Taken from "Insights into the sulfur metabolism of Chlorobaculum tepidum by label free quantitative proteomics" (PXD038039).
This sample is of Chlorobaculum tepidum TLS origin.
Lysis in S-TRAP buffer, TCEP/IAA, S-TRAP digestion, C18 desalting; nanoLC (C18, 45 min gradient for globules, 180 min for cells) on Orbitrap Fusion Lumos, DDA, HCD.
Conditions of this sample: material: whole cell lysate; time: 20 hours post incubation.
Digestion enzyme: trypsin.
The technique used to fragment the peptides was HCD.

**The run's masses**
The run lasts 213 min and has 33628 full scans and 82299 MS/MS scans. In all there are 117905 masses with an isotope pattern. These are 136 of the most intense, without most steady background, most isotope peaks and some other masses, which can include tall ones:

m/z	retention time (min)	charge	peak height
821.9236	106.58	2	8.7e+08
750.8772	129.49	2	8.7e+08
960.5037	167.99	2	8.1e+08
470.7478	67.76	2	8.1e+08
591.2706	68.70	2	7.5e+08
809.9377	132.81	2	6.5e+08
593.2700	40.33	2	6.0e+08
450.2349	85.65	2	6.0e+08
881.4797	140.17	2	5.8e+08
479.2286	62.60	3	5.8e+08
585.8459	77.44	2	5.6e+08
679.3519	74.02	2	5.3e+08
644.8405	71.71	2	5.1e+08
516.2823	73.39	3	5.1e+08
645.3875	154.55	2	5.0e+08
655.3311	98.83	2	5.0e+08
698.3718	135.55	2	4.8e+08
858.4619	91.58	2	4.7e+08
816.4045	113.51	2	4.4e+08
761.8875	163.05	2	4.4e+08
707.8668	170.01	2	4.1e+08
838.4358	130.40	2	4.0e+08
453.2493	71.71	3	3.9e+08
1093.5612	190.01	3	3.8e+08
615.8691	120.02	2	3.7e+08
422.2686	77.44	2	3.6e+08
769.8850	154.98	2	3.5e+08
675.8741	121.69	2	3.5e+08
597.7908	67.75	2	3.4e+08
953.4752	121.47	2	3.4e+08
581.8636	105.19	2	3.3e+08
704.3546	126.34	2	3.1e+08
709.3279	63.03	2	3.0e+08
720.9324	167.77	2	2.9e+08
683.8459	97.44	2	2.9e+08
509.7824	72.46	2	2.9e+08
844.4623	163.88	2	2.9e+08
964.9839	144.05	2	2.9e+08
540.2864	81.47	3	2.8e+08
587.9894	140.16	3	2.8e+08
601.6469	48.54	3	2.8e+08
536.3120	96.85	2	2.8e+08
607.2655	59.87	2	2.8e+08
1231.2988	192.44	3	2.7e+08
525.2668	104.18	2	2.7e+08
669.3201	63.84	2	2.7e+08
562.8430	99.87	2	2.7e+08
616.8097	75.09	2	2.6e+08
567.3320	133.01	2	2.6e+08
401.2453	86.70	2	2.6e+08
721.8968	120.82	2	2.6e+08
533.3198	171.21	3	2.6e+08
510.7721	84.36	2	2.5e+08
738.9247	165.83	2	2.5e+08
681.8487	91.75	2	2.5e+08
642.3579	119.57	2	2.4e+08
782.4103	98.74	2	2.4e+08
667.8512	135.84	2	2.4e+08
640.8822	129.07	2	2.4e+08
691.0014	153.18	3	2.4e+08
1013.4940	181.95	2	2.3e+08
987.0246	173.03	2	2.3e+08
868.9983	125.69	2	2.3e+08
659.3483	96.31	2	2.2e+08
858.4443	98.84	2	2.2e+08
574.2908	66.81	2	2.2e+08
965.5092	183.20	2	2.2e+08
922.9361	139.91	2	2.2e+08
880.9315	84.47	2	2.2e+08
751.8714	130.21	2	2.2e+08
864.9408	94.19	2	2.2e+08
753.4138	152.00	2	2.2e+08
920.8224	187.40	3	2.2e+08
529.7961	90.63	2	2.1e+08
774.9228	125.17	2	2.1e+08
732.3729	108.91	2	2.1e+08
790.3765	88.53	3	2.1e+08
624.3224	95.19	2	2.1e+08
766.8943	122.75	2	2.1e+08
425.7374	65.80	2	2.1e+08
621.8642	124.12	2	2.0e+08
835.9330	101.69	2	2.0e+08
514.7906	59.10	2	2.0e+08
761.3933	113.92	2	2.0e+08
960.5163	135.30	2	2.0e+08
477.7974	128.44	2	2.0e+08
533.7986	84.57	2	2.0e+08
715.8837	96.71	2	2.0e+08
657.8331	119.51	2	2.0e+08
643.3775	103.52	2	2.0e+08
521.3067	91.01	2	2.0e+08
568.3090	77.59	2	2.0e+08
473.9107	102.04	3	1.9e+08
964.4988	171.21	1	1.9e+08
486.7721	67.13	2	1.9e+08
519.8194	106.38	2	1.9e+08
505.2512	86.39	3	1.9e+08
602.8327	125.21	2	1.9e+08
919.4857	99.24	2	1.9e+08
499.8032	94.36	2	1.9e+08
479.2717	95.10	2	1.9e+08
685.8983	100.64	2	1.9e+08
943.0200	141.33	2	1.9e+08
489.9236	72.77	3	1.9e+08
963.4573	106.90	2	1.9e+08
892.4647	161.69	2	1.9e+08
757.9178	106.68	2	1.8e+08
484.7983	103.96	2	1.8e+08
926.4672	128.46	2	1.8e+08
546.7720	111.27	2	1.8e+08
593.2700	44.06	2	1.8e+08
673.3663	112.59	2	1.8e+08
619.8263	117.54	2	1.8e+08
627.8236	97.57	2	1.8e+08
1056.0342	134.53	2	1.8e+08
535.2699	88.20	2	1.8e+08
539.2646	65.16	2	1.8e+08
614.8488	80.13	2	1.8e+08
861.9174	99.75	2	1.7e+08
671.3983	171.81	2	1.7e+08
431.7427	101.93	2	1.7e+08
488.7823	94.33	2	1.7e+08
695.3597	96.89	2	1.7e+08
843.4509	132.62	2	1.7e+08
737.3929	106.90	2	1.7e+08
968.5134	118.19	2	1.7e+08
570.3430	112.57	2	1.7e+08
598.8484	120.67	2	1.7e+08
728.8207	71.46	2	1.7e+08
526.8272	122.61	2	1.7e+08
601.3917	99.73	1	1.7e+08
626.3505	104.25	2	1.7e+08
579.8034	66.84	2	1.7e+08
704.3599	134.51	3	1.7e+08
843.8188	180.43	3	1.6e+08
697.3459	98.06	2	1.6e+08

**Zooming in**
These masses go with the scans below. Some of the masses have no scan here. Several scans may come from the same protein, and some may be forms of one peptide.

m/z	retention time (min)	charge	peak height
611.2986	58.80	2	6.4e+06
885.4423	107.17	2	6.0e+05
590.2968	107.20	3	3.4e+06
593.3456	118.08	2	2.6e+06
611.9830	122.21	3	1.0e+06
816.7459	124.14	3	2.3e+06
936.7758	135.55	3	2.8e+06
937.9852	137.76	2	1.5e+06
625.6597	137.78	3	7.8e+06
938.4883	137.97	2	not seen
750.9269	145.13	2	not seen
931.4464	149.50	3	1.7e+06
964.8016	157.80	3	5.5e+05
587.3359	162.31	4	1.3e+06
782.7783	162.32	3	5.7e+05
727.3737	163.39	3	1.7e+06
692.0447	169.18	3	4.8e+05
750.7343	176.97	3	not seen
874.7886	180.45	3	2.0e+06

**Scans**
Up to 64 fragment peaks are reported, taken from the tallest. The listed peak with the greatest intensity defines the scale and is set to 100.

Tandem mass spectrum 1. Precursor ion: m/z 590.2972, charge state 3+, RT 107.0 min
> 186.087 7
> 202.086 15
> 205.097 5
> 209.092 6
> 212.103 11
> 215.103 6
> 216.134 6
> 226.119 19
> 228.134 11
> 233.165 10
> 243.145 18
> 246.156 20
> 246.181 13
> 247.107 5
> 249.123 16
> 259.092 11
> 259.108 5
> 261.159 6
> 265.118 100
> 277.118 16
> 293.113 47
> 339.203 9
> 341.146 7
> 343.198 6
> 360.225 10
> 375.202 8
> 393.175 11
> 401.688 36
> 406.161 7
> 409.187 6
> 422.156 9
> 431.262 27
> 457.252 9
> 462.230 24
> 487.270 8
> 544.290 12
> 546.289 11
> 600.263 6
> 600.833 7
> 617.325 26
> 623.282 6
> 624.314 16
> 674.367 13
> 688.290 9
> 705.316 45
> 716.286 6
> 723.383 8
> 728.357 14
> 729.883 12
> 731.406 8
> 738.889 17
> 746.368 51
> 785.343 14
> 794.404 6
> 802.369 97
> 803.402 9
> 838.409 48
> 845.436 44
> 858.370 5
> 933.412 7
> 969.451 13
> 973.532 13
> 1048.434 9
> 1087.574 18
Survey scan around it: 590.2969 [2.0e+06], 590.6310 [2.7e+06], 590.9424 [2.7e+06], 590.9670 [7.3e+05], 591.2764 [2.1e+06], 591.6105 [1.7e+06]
Putative IDs:
1. YEEFLNKVEADANVK [99%]
From: Heterodisulfide reductase, subunit A (hdrA-1, Q8KE26)
Peak labels: y2 (246.181) | y3 (360.225) | y4 (431.262) | y4^2 (216.134) | y5 (546.289) | y6 (617.325) | y7 (746.368) | y8 (845.436) | y9 (973.532) | y9^2 (487.270) | y10 (1087.574) | y10^2 (544.290) | y11^2 (600.833) | y12^2 (674.367) | y13^2 (738.889) | b2 (293.113) | b3 (422.156) | y3-17 (343.198) | y7-18 (728.357) | y13-18^2 (729.883) | y14-18^2 (794.404) | a2 (265.118) | internal AN (186.087) | internal LN (228.134) | internal FL-28 (233.165) | internal NK (243.145) | internal EF-28 (249.123) | internal EE (259.092) | internal EF-18 (259.108) | internal FL (261.159) | internal EF (277.118) | internal EEF (406.161)
Further peaks fit a co-eluting peptide: SKGFGFVDMPNESEAR [z=3] - y2 (246.156) | y3 (375.202) | y4 (462.230) | b6 (624.314) | y6 (705.316) | b7 (723.383) | y7 (802.369) | b8 (838.409) | y8 (933.412) | b9 (969.451) | y9 (1048.434)

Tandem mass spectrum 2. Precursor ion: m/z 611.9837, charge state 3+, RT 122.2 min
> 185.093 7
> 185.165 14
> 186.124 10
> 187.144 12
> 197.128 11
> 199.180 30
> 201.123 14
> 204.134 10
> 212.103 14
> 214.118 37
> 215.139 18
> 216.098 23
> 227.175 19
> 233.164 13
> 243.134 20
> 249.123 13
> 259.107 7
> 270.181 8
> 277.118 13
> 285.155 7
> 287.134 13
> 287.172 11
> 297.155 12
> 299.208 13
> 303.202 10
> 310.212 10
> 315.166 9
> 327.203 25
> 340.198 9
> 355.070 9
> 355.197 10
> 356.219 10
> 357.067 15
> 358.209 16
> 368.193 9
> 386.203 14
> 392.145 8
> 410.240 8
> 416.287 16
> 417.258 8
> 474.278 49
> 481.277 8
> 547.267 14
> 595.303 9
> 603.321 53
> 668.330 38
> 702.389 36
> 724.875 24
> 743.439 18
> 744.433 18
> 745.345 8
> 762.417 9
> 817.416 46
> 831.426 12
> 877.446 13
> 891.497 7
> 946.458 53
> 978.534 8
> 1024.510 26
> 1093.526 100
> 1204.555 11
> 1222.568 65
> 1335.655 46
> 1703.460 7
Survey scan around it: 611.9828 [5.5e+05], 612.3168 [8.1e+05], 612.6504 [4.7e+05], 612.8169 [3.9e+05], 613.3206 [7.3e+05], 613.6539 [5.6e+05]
Putative IDs:
1. ATGGVILEFEDVEGGGKR [99%]
From: Heterodisulfide reductase, subunit A (hdrA-1, Q8KE26)
Peak labels: y4 (417.258) | y5 (474.278) | y6 (603.321) | y7 (702.389) | y8 (817.416) | y9 (946.458) | y10 (1093.526) | y10^2 (547.267) | y11 (1222.568) | y12 (1335.655) | y12^2 (668.330) | y13^2 (724.875) | y16^2 (831.426) | b4 (287.134) | b5 (386.203) | y11-18 (1204.555) | b3-18 (212.103) | b5-18 (368.193) | b6-18 (481.277) | a5 (358.209) | internal GK (186.124) | internal IL-28 (199.180) | internal GGV (214.118) | internal LE-28 (215.139) | internal TGG (216.098) | internal IL (227.175) | internal LE (243.134) | internal EF-28 (249.123) | internal EF-18 (259.107) | internal GVI (270.181) | internal EF (277.118) | internal TGGV (315.166) | internal GGVI (327.203) | internal ILE (356.219) | internal FED (392.145)

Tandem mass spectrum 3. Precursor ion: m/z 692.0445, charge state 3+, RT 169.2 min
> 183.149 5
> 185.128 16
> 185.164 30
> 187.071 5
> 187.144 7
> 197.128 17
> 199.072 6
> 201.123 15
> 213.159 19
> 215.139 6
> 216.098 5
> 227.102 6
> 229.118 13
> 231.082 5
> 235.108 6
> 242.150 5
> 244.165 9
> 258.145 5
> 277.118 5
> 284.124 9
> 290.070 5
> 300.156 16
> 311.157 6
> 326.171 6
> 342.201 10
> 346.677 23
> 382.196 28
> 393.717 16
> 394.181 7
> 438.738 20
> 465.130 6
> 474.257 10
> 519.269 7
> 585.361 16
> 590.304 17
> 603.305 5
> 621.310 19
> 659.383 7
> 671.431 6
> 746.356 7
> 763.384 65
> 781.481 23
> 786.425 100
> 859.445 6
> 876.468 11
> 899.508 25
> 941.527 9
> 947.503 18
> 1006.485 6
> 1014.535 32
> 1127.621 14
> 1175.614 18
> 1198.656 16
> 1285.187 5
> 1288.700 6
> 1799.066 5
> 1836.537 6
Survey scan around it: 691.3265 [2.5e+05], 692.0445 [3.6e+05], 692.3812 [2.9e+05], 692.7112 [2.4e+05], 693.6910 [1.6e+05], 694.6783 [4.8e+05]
Putative IDs:
1. HANALNAAIALDLPVAGTWR [99%]
From: Lycopene cyclase, putative (CT0180, Q8KFZ0)
Peak labels: y4 (519.269) | y5 (590.304) | y7 (786.425) | y7^2 (393.717) | y8 (899.508) | y9 (1014.535) | y10 (1127.621) | y11 (1198.656) | b4 (394.181) | b6 (621.310) | b6^2 (311.157) | b7^2 (346.677) | b8 (763.384) | b8^2 (382.196) | b9 (876.468) | b9^2 (438.738) | b10 (947.503) | b10^2 (474.257) | b12 (1175.614) | b13 (1288.700) | b6-18 (603.305) | b8-17 (746.356) | b9-17 (859.445) | internal AL (185.128) | internal PV (197.128) | internal LD-28 (201.123) | internal LD (229.118) | internal ALD (300.156) | internal DLP (326.171) | internal LDL (342.201)

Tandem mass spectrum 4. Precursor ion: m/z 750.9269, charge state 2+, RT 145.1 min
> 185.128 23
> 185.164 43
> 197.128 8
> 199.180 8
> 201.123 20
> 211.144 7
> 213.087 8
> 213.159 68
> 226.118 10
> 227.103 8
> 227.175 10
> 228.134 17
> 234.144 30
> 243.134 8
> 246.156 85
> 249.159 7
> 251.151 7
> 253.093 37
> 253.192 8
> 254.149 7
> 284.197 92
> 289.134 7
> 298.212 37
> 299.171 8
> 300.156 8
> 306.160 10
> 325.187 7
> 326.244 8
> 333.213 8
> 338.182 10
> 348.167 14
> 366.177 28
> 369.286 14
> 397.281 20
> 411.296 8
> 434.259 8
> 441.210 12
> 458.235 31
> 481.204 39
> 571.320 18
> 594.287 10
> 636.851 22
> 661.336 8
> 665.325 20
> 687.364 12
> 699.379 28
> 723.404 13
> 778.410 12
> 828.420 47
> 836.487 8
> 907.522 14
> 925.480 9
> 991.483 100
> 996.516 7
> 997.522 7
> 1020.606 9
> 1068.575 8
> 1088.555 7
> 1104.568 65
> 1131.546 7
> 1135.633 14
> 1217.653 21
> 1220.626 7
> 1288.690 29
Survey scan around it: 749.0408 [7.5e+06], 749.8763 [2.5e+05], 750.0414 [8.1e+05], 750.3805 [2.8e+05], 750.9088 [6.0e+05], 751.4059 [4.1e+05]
Putative IDs:
1. VLALLYEQLPDAR [99%]
From: Lycopene cyclase, putative (CT0180, Q8KFZ0)
Peak labels: y2 (246.156) | y4 (458.235) | y5 (571.320) | y6 (699.379) | y7 (828.420) | y8 (991.483) | y9 (1104.568) | y10 (1217.653) | y11 (1288.690) | b2 (213.159) | b3 (284.197) | b4 (397.281) | y4-17 (441.210) | a2 (185.164) | a4 (369.286) | internal LA (185.128) | internal LL-28 (199.180) | internal LP (211.144) | internal PD (213.087) | internal LL (227.175) | internal LAL (298.212) | internal LALL (411.296)

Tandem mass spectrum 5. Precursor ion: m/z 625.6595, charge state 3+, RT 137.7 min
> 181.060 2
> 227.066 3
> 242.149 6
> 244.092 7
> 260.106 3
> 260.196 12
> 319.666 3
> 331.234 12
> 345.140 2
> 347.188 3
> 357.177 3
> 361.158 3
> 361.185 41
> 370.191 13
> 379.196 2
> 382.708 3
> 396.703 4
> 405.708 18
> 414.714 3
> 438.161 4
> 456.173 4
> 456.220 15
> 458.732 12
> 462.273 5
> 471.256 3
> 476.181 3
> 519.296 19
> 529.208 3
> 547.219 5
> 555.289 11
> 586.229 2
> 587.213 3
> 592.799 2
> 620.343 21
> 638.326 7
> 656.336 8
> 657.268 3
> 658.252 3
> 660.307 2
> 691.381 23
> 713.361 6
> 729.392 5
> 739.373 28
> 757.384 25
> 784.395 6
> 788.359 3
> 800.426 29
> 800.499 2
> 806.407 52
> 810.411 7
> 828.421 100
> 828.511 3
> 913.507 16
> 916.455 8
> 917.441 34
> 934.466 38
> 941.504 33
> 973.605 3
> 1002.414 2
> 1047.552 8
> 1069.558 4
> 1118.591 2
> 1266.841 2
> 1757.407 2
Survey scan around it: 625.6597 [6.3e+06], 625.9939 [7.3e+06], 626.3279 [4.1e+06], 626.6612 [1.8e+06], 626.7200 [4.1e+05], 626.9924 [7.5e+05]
Putative IDs:
1. RPSDVTTAIQDATGMALK [99%]
From: Heterodisulfide reductase, subunit A (hdrA-1, Q8KE26)
Peak labels: y2 (260.196) | y3 (331.234) | y4 (462.273) | y5 (519.296) | y6 (620.343) | y7 (691.381) | y8 (806.407) | y9 (934.466) | y10 (1047.552) | y11 (1118.591) | b4 (456.220) | b5 (555.289) | b6 (656.336) | b7 (757.384) | b7^2 (379.196) | b8 (828.421) | b8^2 (414.714) | b9 (941.504) | b9^2 (471.256) | b10 (1069.558) | b11^2 (592.799) | y9-18 (916.455) | y9-17 (917.441) | y9-18^2 (458.732) | b6-18 (638.326) | b6-18^2 (319.666) | b7-18 (739.373) | b7-18^2 (370.191) | b8-18 (810.411) | b8-18^2 (405.708) | a7 (729.392) | a8 (800.426) | a9 (913.507) | internal IQ (242.149) | internal QD (244.092) | internal GMA (260.106) | internal DATG (345.140) | internal IQD (357.177)

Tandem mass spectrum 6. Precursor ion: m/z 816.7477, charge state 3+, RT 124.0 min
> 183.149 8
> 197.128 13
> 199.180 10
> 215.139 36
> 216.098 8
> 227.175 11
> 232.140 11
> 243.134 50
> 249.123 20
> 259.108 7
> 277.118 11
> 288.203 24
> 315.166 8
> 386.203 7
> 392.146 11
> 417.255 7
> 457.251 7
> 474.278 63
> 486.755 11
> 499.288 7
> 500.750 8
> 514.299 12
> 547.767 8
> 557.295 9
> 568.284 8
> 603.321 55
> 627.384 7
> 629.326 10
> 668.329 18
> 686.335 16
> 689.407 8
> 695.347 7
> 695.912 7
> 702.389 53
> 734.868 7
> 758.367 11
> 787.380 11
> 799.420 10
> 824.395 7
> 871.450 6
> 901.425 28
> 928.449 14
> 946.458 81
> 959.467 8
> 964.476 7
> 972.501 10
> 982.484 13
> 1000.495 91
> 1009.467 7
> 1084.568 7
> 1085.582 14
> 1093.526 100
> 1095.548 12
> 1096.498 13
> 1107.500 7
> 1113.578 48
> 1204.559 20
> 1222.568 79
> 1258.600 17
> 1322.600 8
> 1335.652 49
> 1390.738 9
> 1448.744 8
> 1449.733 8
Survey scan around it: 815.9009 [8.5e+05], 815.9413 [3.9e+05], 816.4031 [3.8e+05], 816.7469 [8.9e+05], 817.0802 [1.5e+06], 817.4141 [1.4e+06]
Against scan 2, this peptide measures about 614.29 Da heavier. Shared peaks include scan 2's y5, y6, y7, y9, y10, y11, y12 and y12^2. Moved by the same mass: scan 2's b4 to 901.425 (b9 here), b5 to 1000.495 (b10 here).
Putative IDs:
1. IEEDKATGGVILEFEDVEGGGKR [99%]
From: Heterodisulfide reductase, subunit A (hdrA-1, Q8KE26)
Peak labels: y4 (417.255) | y5 (474.278) | y6 (603.321) | y7 (702.389) | y9 (946.458) | y10 (1093.526) | y11 (1222.568) | y12 (1335.652) | y12^2 (668.329) | y13 (1448.744) | b2 (243.134) | b6 (686.335) | b7 (787.380) | b9 (901.425) | b10 (1000.495) | b10^2 (500.750) | b11 (1113.578) | b11^2 (557.295) | y5-17 (457.251) | y9-18 (928.449) | y11-18 (1204.559) | b10-18 (982.484) | a2 (215.139) | a10 (972.501) | a11 (1085.582) | internal IL-28 (199.180) | internal TGG (216.098) | internal IL (227.175) | internal EF-28 (249.123) | internal EF-18 (259.108) | internal EF (277.118) | internal DKA (315.166) | internal FED (392.146)

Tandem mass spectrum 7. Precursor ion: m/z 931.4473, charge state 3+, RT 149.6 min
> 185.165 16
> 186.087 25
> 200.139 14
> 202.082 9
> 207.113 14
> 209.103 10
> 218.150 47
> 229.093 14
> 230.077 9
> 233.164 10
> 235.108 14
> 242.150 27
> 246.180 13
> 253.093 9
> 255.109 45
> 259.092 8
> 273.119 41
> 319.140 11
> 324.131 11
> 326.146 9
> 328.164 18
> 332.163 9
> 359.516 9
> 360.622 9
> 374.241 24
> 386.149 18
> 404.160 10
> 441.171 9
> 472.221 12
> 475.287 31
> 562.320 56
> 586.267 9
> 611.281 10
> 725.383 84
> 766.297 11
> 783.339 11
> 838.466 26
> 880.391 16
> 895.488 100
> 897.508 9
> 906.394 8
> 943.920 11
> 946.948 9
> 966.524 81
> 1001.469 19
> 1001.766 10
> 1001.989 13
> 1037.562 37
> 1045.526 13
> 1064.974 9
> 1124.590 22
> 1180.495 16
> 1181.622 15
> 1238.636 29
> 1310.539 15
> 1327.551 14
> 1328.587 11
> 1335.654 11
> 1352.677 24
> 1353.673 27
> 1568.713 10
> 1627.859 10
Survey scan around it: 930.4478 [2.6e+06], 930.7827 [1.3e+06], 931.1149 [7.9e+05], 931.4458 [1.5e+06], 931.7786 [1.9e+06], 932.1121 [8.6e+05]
Putative IDs:
1. ANSMLSFEENGFINGGSAAGIYSTGVAK [99%]
From: Heterodisulfide reductase, subunit A (hdrA-1, Q8KE26)
Peak labels: y2 (218.150) | y4 (374.241) | y5 (475.287) | y6 (562.320) | y7 (725.383) | y8 (838.466) | y9 (895.488) | y10 (966.524) | y11 (1037.562) | y12 (1124.590) | y13 (1181.622) | y14 (1238.636) | y15 (1352.677) | b2 (186.087) | b3 (273.119) | b4 (404.160) | b8 (880.391) | b11 (1180.495) | b12 (1327.551) | y2-18 (200.139) | y15-17 (1335.654) | b3-18 (255.109) | b4-18 (386.149) | b6-18 (586.267) | b12-17 (1310.539) | internal NS (202.082) | internal SF-28 (207.113) | internal NGG (229.093) | internal SF (235.108) | internal AGI (242.150) | internal EE (259.092) | internal NGF (319.140) | internal SML (332.163) | y15+i (1353.673)

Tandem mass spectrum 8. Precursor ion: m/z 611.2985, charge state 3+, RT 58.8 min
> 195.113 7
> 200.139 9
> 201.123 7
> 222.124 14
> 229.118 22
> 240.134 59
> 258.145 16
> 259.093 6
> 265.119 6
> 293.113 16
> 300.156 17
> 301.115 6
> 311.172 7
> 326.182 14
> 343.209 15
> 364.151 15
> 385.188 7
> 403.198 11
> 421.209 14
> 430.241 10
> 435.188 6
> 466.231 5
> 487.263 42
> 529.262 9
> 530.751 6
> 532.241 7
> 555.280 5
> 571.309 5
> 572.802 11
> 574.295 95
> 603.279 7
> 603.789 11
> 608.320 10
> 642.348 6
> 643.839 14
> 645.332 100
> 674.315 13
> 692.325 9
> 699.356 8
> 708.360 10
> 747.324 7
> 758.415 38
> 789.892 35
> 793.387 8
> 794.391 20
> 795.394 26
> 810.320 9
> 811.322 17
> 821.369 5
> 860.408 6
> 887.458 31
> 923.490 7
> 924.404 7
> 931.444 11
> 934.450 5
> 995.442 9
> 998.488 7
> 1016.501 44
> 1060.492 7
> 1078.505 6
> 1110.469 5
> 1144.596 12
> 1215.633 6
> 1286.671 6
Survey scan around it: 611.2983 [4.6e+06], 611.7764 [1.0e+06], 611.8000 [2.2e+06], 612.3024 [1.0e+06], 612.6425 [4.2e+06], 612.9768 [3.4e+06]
Putative IDs: none found

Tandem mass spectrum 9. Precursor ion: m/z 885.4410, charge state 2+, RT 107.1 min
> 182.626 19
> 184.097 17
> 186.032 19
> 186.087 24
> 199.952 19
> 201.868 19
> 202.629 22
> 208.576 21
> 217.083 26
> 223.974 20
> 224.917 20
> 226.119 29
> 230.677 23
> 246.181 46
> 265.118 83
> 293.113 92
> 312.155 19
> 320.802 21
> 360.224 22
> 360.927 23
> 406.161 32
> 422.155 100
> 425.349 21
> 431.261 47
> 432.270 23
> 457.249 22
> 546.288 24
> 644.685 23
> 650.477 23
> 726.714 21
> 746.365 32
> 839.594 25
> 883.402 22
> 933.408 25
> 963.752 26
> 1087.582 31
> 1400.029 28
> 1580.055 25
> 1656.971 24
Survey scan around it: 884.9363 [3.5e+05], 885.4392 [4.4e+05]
Putative IDs:
1. YEEFLNKVEADANVK selected as M+1 [99%]
From: Heterodisulfide reductase, subunit A (hdrA-1, Q8KE26)
Peak labels: y2 (246.181) | y3 (360.224) | y4 (431.261) | y5 (546.288) | y7 (746.365) | y10 (1087.582) | b2 (293.113) | b3 (422.155) | a2 (265.118) | internal AN (186.087) | internal EEF (406.161)

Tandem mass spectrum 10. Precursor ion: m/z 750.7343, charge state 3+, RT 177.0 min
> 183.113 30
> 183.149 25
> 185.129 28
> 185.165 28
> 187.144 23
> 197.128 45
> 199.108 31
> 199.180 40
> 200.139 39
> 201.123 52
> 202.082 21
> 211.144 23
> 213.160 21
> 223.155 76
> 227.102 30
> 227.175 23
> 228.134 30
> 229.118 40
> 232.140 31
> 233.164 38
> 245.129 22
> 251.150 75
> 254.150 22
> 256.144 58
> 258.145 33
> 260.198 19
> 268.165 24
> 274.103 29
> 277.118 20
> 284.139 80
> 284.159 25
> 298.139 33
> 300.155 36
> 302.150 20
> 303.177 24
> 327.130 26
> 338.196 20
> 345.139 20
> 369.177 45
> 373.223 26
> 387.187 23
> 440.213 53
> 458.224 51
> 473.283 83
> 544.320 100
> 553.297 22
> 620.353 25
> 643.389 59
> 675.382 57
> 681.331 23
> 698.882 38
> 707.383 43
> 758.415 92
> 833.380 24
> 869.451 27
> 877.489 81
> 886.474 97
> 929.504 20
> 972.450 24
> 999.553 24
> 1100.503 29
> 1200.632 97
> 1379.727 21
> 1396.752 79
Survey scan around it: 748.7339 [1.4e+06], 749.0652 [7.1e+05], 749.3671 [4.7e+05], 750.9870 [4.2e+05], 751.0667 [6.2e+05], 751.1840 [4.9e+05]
Putative IDs:
1. LSADALPWPVSNLQDVAGLAGR [99%]
From: Lycopene cyclase, putative (CT0180, Q8KFZ0)
Peak labels: y2 (232.140) | y3 (303.177) | y5 (473.283) | y6 (544.320) | y7 (643.389) | y8 (758.415) | y9 (886.474) | y10 (999.553) | y12 (1200.632) | y14 (1396.752) | y14^2 (698.882) | b2 (201.123) | b4 (387.187) | b5 (458.224) | y9-17 (869.451) | y14-17 (1379.727) | b2-18 (183.113) | b3-18 (254.150) | b4-18 (369.177) | b5-18 (440.213) | b6-18 (553.297) | internal LP-28 (183.149) | internal AL (185.129) | internal PV (197.128) | internal NL-28 (200.139) | internal SN (202.082) | internal LP (211.144) | internal NL (228.134) | internal PW-28 (256.144) | internal SAD (274.103) | internal PW (284.139) | internal PVS (284.159) | internal DAL (300.155) | internal SADA (345.139) | internal PWPVSN (681.331)

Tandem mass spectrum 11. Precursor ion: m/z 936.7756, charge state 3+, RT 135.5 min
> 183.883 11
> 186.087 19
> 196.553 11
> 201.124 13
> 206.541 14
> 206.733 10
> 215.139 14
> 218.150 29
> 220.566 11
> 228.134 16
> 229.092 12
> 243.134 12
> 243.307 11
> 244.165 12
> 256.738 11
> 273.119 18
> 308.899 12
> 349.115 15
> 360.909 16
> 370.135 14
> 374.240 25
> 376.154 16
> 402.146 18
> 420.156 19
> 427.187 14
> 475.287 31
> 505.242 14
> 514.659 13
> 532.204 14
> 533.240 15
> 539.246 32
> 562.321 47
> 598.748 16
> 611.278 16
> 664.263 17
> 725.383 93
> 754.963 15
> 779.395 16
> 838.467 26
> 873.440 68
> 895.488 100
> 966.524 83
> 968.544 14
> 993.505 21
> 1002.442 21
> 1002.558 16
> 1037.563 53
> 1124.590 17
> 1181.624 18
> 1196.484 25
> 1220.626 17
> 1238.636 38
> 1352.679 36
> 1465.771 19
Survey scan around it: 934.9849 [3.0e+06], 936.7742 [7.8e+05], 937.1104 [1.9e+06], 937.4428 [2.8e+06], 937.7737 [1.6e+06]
Relative to scan 7, the neutral mass is about 15.98 Da heavier. The peaks in common include that scan's y8, y9, y10, y11, y12, y13, y14 and y15. Shifted by that mass: that scan's b4 to 420.156, b11 to 1196.484.
Putative IDs:
1. ANSM(ox)LSFEENGFINGGSAAGIYSTGVAK [99%]
From: Heterodisulfide reductase, subunit A (hdrA-1, Q8KE26)
Peak labels: y2 (218.150) | y4 (374.240) | y5 (475.287) | y6 (562.321) | y7 (725.383) | y8 (838.467) | y9 (895.488) | y10 (966.524) | y11 (1037.563) | y12 (1124.590) | y13 (1181.624) | y14 (1238.636) | y15 (1352.679) | y16 (1465.771) | b2 (186.087) | b3 (273.119) | b4 (420.156) | b5 (533.240) | b11 (1196.484) | y2-17 (201.124) | y14-18 (1220.626) | b4-18 (402.146) | a5 (505.242) | internal IN (228.134) | internal NGG (229.092) | internal NSM(ox) (349.115)

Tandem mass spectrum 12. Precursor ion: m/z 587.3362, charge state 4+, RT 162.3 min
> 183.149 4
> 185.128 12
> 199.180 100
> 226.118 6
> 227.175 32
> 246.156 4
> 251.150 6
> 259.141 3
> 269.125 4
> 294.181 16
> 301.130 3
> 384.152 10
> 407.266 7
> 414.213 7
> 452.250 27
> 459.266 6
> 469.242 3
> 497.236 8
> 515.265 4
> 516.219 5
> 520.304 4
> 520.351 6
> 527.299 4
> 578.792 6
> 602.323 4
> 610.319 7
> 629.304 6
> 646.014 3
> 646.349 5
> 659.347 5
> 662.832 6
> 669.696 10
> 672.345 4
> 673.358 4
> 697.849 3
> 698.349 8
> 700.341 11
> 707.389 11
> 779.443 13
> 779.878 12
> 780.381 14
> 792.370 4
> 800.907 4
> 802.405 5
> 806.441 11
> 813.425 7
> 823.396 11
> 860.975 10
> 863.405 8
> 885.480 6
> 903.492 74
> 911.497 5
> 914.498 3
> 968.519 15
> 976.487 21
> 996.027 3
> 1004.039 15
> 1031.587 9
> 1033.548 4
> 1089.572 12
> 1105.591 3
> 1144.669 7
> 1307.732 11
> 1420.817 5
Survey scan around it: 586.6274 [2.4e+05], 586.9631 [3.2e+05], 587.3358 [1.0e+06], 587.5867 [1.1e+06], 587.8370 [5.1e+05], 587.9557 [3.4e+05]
Putative IDs:
1. IILANTYHLYLKPGNDILFK [99%]
From: Queuine tRNA-ribosyltransferase (tgt, Q8KCL8)
Peak labels: y2 (294.181) | y3 (407.266) | y4 (520.351) | y7 (806.441) | y8 (903.492) | y8^2 (452.250) | y9 (1031.587) | y10 (1144.669) | y11 (1307.732) | y12 (1420.817) | y13^2 (779.443) | y14^2 (860.975) | y15^2 (911.497) | y16^2 (968.519) | y16^3 (646.014) | y17^2 (1004.039) | y17^3 (669.696) | y18^3 (707.389) | b2 (227.175) | b9^2 (520.304) | y8-18 (885.480) | a2 (199.180) | internal LA (185.128) | internal HL (251.150) | internal PGN (269.125) | internal YH (301.130) | internal PGND (384.152) | internal YHL (414.213) | internal PGNDI (497.236) | internal TYHL (515.265) | internal NTYH (516.219) | internal HLYL (527.299) | internal PGNDIL (610.319) | y16^3+i (646.349)

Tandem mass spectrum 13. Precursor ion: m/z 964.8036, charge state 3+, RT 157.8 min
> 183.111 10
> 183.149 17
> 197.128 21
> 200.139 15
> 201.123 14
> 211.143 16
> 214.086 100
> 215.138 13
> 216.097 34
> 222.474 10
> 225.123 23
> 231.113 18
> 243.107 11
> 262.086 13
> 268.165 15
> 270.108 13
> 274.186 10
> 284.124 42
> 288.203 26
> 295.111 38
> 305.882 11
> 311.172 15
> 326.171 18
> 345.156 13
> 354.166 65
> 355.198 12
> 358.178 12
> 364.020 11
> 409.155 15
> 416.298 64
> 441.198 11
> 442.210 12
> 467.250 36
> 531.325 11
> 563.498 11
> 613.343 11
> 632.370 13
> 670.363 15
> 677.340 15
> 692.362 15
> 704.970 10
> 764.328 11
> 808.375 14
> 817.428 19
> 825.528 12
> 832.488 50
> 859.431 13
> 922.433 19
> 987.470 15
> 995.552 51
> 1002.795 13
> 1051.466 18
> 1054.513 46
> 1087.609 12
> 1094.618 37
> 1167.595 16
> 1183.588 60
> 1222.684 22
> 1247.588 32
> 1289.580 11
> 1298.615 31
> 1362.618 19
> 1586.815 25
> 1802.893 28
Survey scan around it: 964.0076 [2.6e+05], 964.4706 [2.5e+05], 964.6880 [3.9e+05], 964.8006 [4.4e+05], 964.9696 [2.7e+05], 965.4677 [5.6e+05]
Putative IDs:
1. FM(ox)NWDGPLLTDSGGYQVYSLTDLRK [90%]
From: Queuine tRNA-ribosyltransferase (tgt, Q8KCL8)
Peak labels: y3 (416.298) | y4 (531.325) | y5 (632.370) | y7 (832.488) | y8 (995.552) | y9 (1094.618) | y10 (1222.684) | y14 (1586.815) | y16 (1802.893) | b2 (295.111) | b3 (409.155) | y3-17^2 (200.139) | b2-64 (231.113) | b3-64 (345.156) | internal GPL (268.165) | internal DGP (270.108)

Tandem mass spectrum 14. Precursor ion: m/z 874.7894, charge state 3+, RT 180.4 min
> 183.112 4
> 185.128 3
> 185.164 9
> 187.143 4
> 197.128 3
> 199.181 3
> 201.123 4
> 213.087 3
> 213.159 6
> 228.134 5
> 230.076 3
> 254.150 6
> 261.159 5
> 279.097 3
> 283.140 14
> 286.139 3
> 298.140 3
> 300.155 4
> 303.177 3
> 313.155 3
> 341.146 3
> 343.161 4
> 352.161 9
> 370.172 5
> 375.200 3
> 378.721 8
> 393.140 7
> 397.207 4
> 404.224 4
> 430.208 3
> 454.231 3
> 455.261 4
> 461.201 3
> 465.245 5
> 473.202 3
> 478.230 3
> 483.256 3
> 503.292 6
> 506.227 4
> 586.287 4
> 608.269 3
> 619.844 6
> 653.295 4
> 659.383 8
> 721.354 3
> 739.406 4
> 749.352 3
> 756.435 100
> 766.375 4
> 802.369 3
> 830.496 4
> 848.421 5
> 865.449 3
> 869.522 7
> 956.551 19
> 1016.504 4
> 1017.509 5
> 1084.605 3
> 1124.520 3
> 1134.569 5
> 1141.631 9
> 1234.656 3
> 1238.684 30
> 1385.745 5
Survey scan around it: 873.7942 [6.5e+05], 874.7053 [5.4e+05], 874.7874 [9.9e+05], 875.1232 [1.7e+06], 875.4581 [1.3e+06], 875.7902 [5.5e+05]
Putative IDs:
1. YDNLFLVGDSIFPGQSLPGVVTGAR [99%]
From: Lycopene cyclase, putative (CT0180, Q8KFZ0)
Peak labels: y3 (303.177) | y4 (404.224) | y5 (503.292) | y7 (659.383) | y8 (756.435) | y8^2 (378.721) | y9 (869.522) | y10 (956.551) | y11 (1084.605) | y12 (1141.631) | y13 (1238.684) | y13^2 (619.844) | y14 (1385.745) | b2 (279.097) | b3 (393.140) | b4 (506.227) | b5 (653.295) | b6 (766.375) | b7 (865.449) | b10 (1124.520) | y8-17 (739.406) | b6-17 (749.352) | b7-17 (848.421) | a4 (478.230) | internal SI-18 (183.112) | internal LV-28 (185.164) | internal SI (201.123) | internal LV (213.159) | internal NL (228.134) | internal DN (230.076) | internal PGV (254.150) | internal LF (261.159) | internal PGQ (283.140) | internal DNL (343.161) | internal PGQS (370.172) | internal NLF (375.200) | internal FPGQ (430.208) | internal PGQSL (483.256)

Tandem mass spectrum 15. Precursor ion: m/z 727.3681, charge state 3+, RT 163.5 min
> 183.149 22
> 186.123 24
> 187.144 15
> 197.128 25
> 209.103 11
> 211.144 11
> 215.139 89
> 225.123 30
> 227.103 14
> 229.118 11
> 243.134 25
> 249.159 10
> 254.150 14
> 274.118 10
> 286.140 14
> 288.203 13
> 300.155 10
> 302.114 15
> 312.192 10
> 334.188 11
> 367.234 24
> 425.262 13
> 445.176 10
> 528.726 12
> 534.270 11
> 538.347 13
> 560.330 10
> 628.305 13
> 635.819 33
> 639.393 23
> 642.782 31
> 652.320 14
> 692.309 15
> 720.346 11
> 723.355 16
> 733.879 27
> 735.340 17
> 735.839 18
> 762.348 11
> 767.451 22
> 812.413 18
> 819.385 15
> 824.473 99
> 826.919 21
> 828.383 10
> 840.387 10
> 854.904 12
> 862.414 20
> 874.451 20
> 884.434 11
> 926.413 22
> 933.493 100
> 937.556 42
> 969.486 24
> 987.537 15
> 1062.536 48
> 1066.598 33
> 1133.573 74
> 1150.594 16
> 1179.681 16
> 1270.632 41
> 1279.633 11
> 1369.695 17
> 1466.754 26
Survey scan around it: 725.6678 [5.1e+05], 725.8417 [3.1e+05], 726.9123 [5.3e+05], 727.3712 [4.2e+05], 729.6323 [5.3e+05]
Putative IDs:
1. ELGIDWPVHAEPLAWQYR [99%]
From: Lycopene cyclase, putative (CT0180, Q8KFZ0)
Peak labels: y4 (652.320) | y5 (723.355) | y7 (933.493) | y8 (1062.536) | y9 (1133.573) | y10 (1270.632) | y10^2 (635.819) | y11 (1369.695) | y12 (1466.754) | y12^2 (733.879) | y13^2 (826.919) | y14^2 (884.434) | y16^2 (969.486) | b2 (243.134) | b3 (300.155) | b2-18 (225.123) | a2 (215.139) | internal PL-28 (183.149) | internal PV (197.128) | internal HA (209.103) | internal PL (211.144) | internal EP (227.103) | internal ID (229.118) | internal DW-28 (274.118) | internal GID (286.140) | internal DW (302.114) | internal PVH (334.188) | internal PVHAE (534.270)
Further peaks fit a co-eluting peptide: GKPEAM(ox)PEHFTIDVSALELGQTLHIR [z=4] - b2 (186.123) | y2 (288.203) | y3 (425.262) | y4 (538.347) | y5 (639.393) | y6 (767.451) | y7 (824.473) | y8 (937.556) | y9 (1066.598) | y10 (1179.681)

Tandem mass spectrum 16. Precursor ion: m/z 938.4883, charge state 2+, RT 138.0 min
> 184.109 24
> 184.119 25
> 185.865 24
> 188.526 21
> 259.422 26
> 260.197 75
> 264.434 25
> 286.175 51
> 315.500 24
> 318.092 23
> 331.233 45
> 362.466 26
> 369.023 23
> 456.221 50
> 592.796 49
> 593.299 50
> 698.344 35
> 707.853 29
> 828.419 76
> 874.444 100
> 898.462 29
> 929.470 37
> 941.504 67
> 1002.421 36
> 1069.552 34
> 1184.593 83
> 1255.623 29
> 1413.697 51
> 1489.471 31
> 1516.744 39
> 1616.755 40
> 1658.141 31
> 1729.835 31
Putative IDs:
1. RPSDVTTAIQDATGMALK selected as M+1 [99%]
From: Heterodisulfide reductase, subunit A (hdrA-1, Q8KE26)
Peak labels: y2 (260.197) | y3 (331.233) | b4 (456.221) | b8 (828.419) | b9 (941.504) | b10 (1069.552) | b11 (1184.593) | b11^2 (592.796) | b12 (1255.623) | b14 (1413.697) | y15-18 (1516.744) | b14-18^2 (698.344) | precursor-17^2 (929.470) | internal TAI (286.175) | b11^2+i (593.299)

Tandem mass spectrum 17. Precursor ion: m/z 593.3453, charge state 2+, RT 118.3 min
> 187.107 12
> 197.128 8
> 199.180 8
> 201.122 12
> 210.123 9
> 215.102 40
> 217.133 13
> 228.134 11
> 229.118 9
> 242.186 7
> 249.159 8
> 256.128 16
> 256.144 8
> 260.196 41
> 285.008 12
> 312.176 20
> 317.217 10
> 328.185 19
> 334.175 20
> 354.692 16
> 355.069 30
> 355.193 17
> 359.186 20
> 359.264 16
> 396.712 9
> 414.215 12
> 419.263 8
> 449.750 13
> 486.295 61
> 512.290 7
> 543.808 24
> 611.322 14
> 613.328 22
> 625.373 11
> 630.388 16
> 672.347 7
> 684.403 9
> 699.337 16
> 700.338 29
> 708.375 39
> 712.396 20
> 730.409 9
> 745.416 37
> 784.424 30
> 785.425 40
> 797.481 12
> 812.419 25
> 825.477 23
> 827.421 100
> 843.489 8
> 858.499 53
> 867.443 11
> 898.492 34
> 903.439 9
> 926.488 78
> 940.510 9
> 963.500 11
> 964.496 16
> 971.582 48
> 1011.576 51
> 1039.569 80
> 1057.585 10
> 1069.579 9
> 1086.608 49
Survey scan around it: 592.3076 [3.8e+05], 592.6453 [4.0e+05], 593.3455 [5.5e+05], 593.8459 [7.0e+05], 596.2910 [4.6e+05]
Putative IDs: none found

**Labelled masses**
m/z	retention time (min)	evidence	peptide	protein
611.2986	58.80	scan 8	unlabelled	-
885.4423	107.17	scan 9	YEEFLNKVEADANVK selected as M+1	hdrA-1
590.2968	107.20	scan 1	YEEFLNKVEADANVK	hdrA-1
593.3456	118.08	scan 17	unlabelled	-
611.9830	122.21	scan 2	ATGGVILEFEDVEGGGKR	hdrA-1
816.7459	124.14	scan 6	IEEDKATGGVILEFEDVEGGGKR	hdrA-1
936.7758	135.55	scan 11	ANSM(ox)LSFEENGFINGGSAAGIYSTGVAK	hdrA-1
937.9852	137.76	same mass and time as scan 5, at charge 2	RPSDVTTAIQDATGMALK	hdrA-1
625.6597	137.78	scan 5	RPSDVTTAIQDATGMALK	hdrA-1
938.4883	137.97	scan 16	RPSDVTTAIQDATGMALK selected as M+1	hdrA-1
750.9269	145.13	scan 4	VLALLYEQLPDAR	Lycopene cyclase, putative (Q8KFZ0)
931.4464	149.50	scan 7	ANSMLSFEENGFINGGSAAGIYSTGVAK	hdrA-1
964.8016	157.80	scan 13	FM(ox)NWDGPLLTDSGGYQVYSLTDLRK	tgt
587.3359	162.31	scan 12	IILANTYHLYLKPGNDILFK	tgt
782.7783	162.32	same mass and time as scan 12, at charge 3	IILANTYHLYLKPGNDILFK	tgt
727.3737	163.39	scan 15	ELGIDWPVHAEPLAWQYR	Lycopene cyclase, putative (Q8KFZ0)
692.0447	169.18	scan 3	HANALNAAIALDLPVAGTWR	Lycopene cyclase, putative (Q8KFZ0)
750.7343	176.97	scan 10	LSADALPWPVSNLQDVAGLAGR	Lycopene cyclase, putative (Q8KFZ0)
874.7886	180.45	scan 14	YDNLFLVGDSIFPGQSLPGVVTGAR	Lycopene cyclase, putative (Q8KFZ0)

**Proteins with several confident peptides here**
- Scans 1, 2, 5, 6, 7, 9, 11 and 16: 5 peptides of Heterodisulfide reductase, subunit A (hdrA-1, Q8KE26). These scans cover residues 296-310, 319-341 and 360-405 of its 413 residues.
- Scans 3, 4, 10, 14 and 15: 5 peptides of Lycopene cyclase, putative (CT0180, Q8KFZ0). These scans cover residues 76-93, 132-153, 205-224, 398-410 and 453-477 of its 493 residues.
- Scans 12 and 13: 2 peptides of Queuine tRNA-ribosyltransferase (tgt, Q8KCL8). These scans cover residues 55-74 and 81-105 of its 377 residues.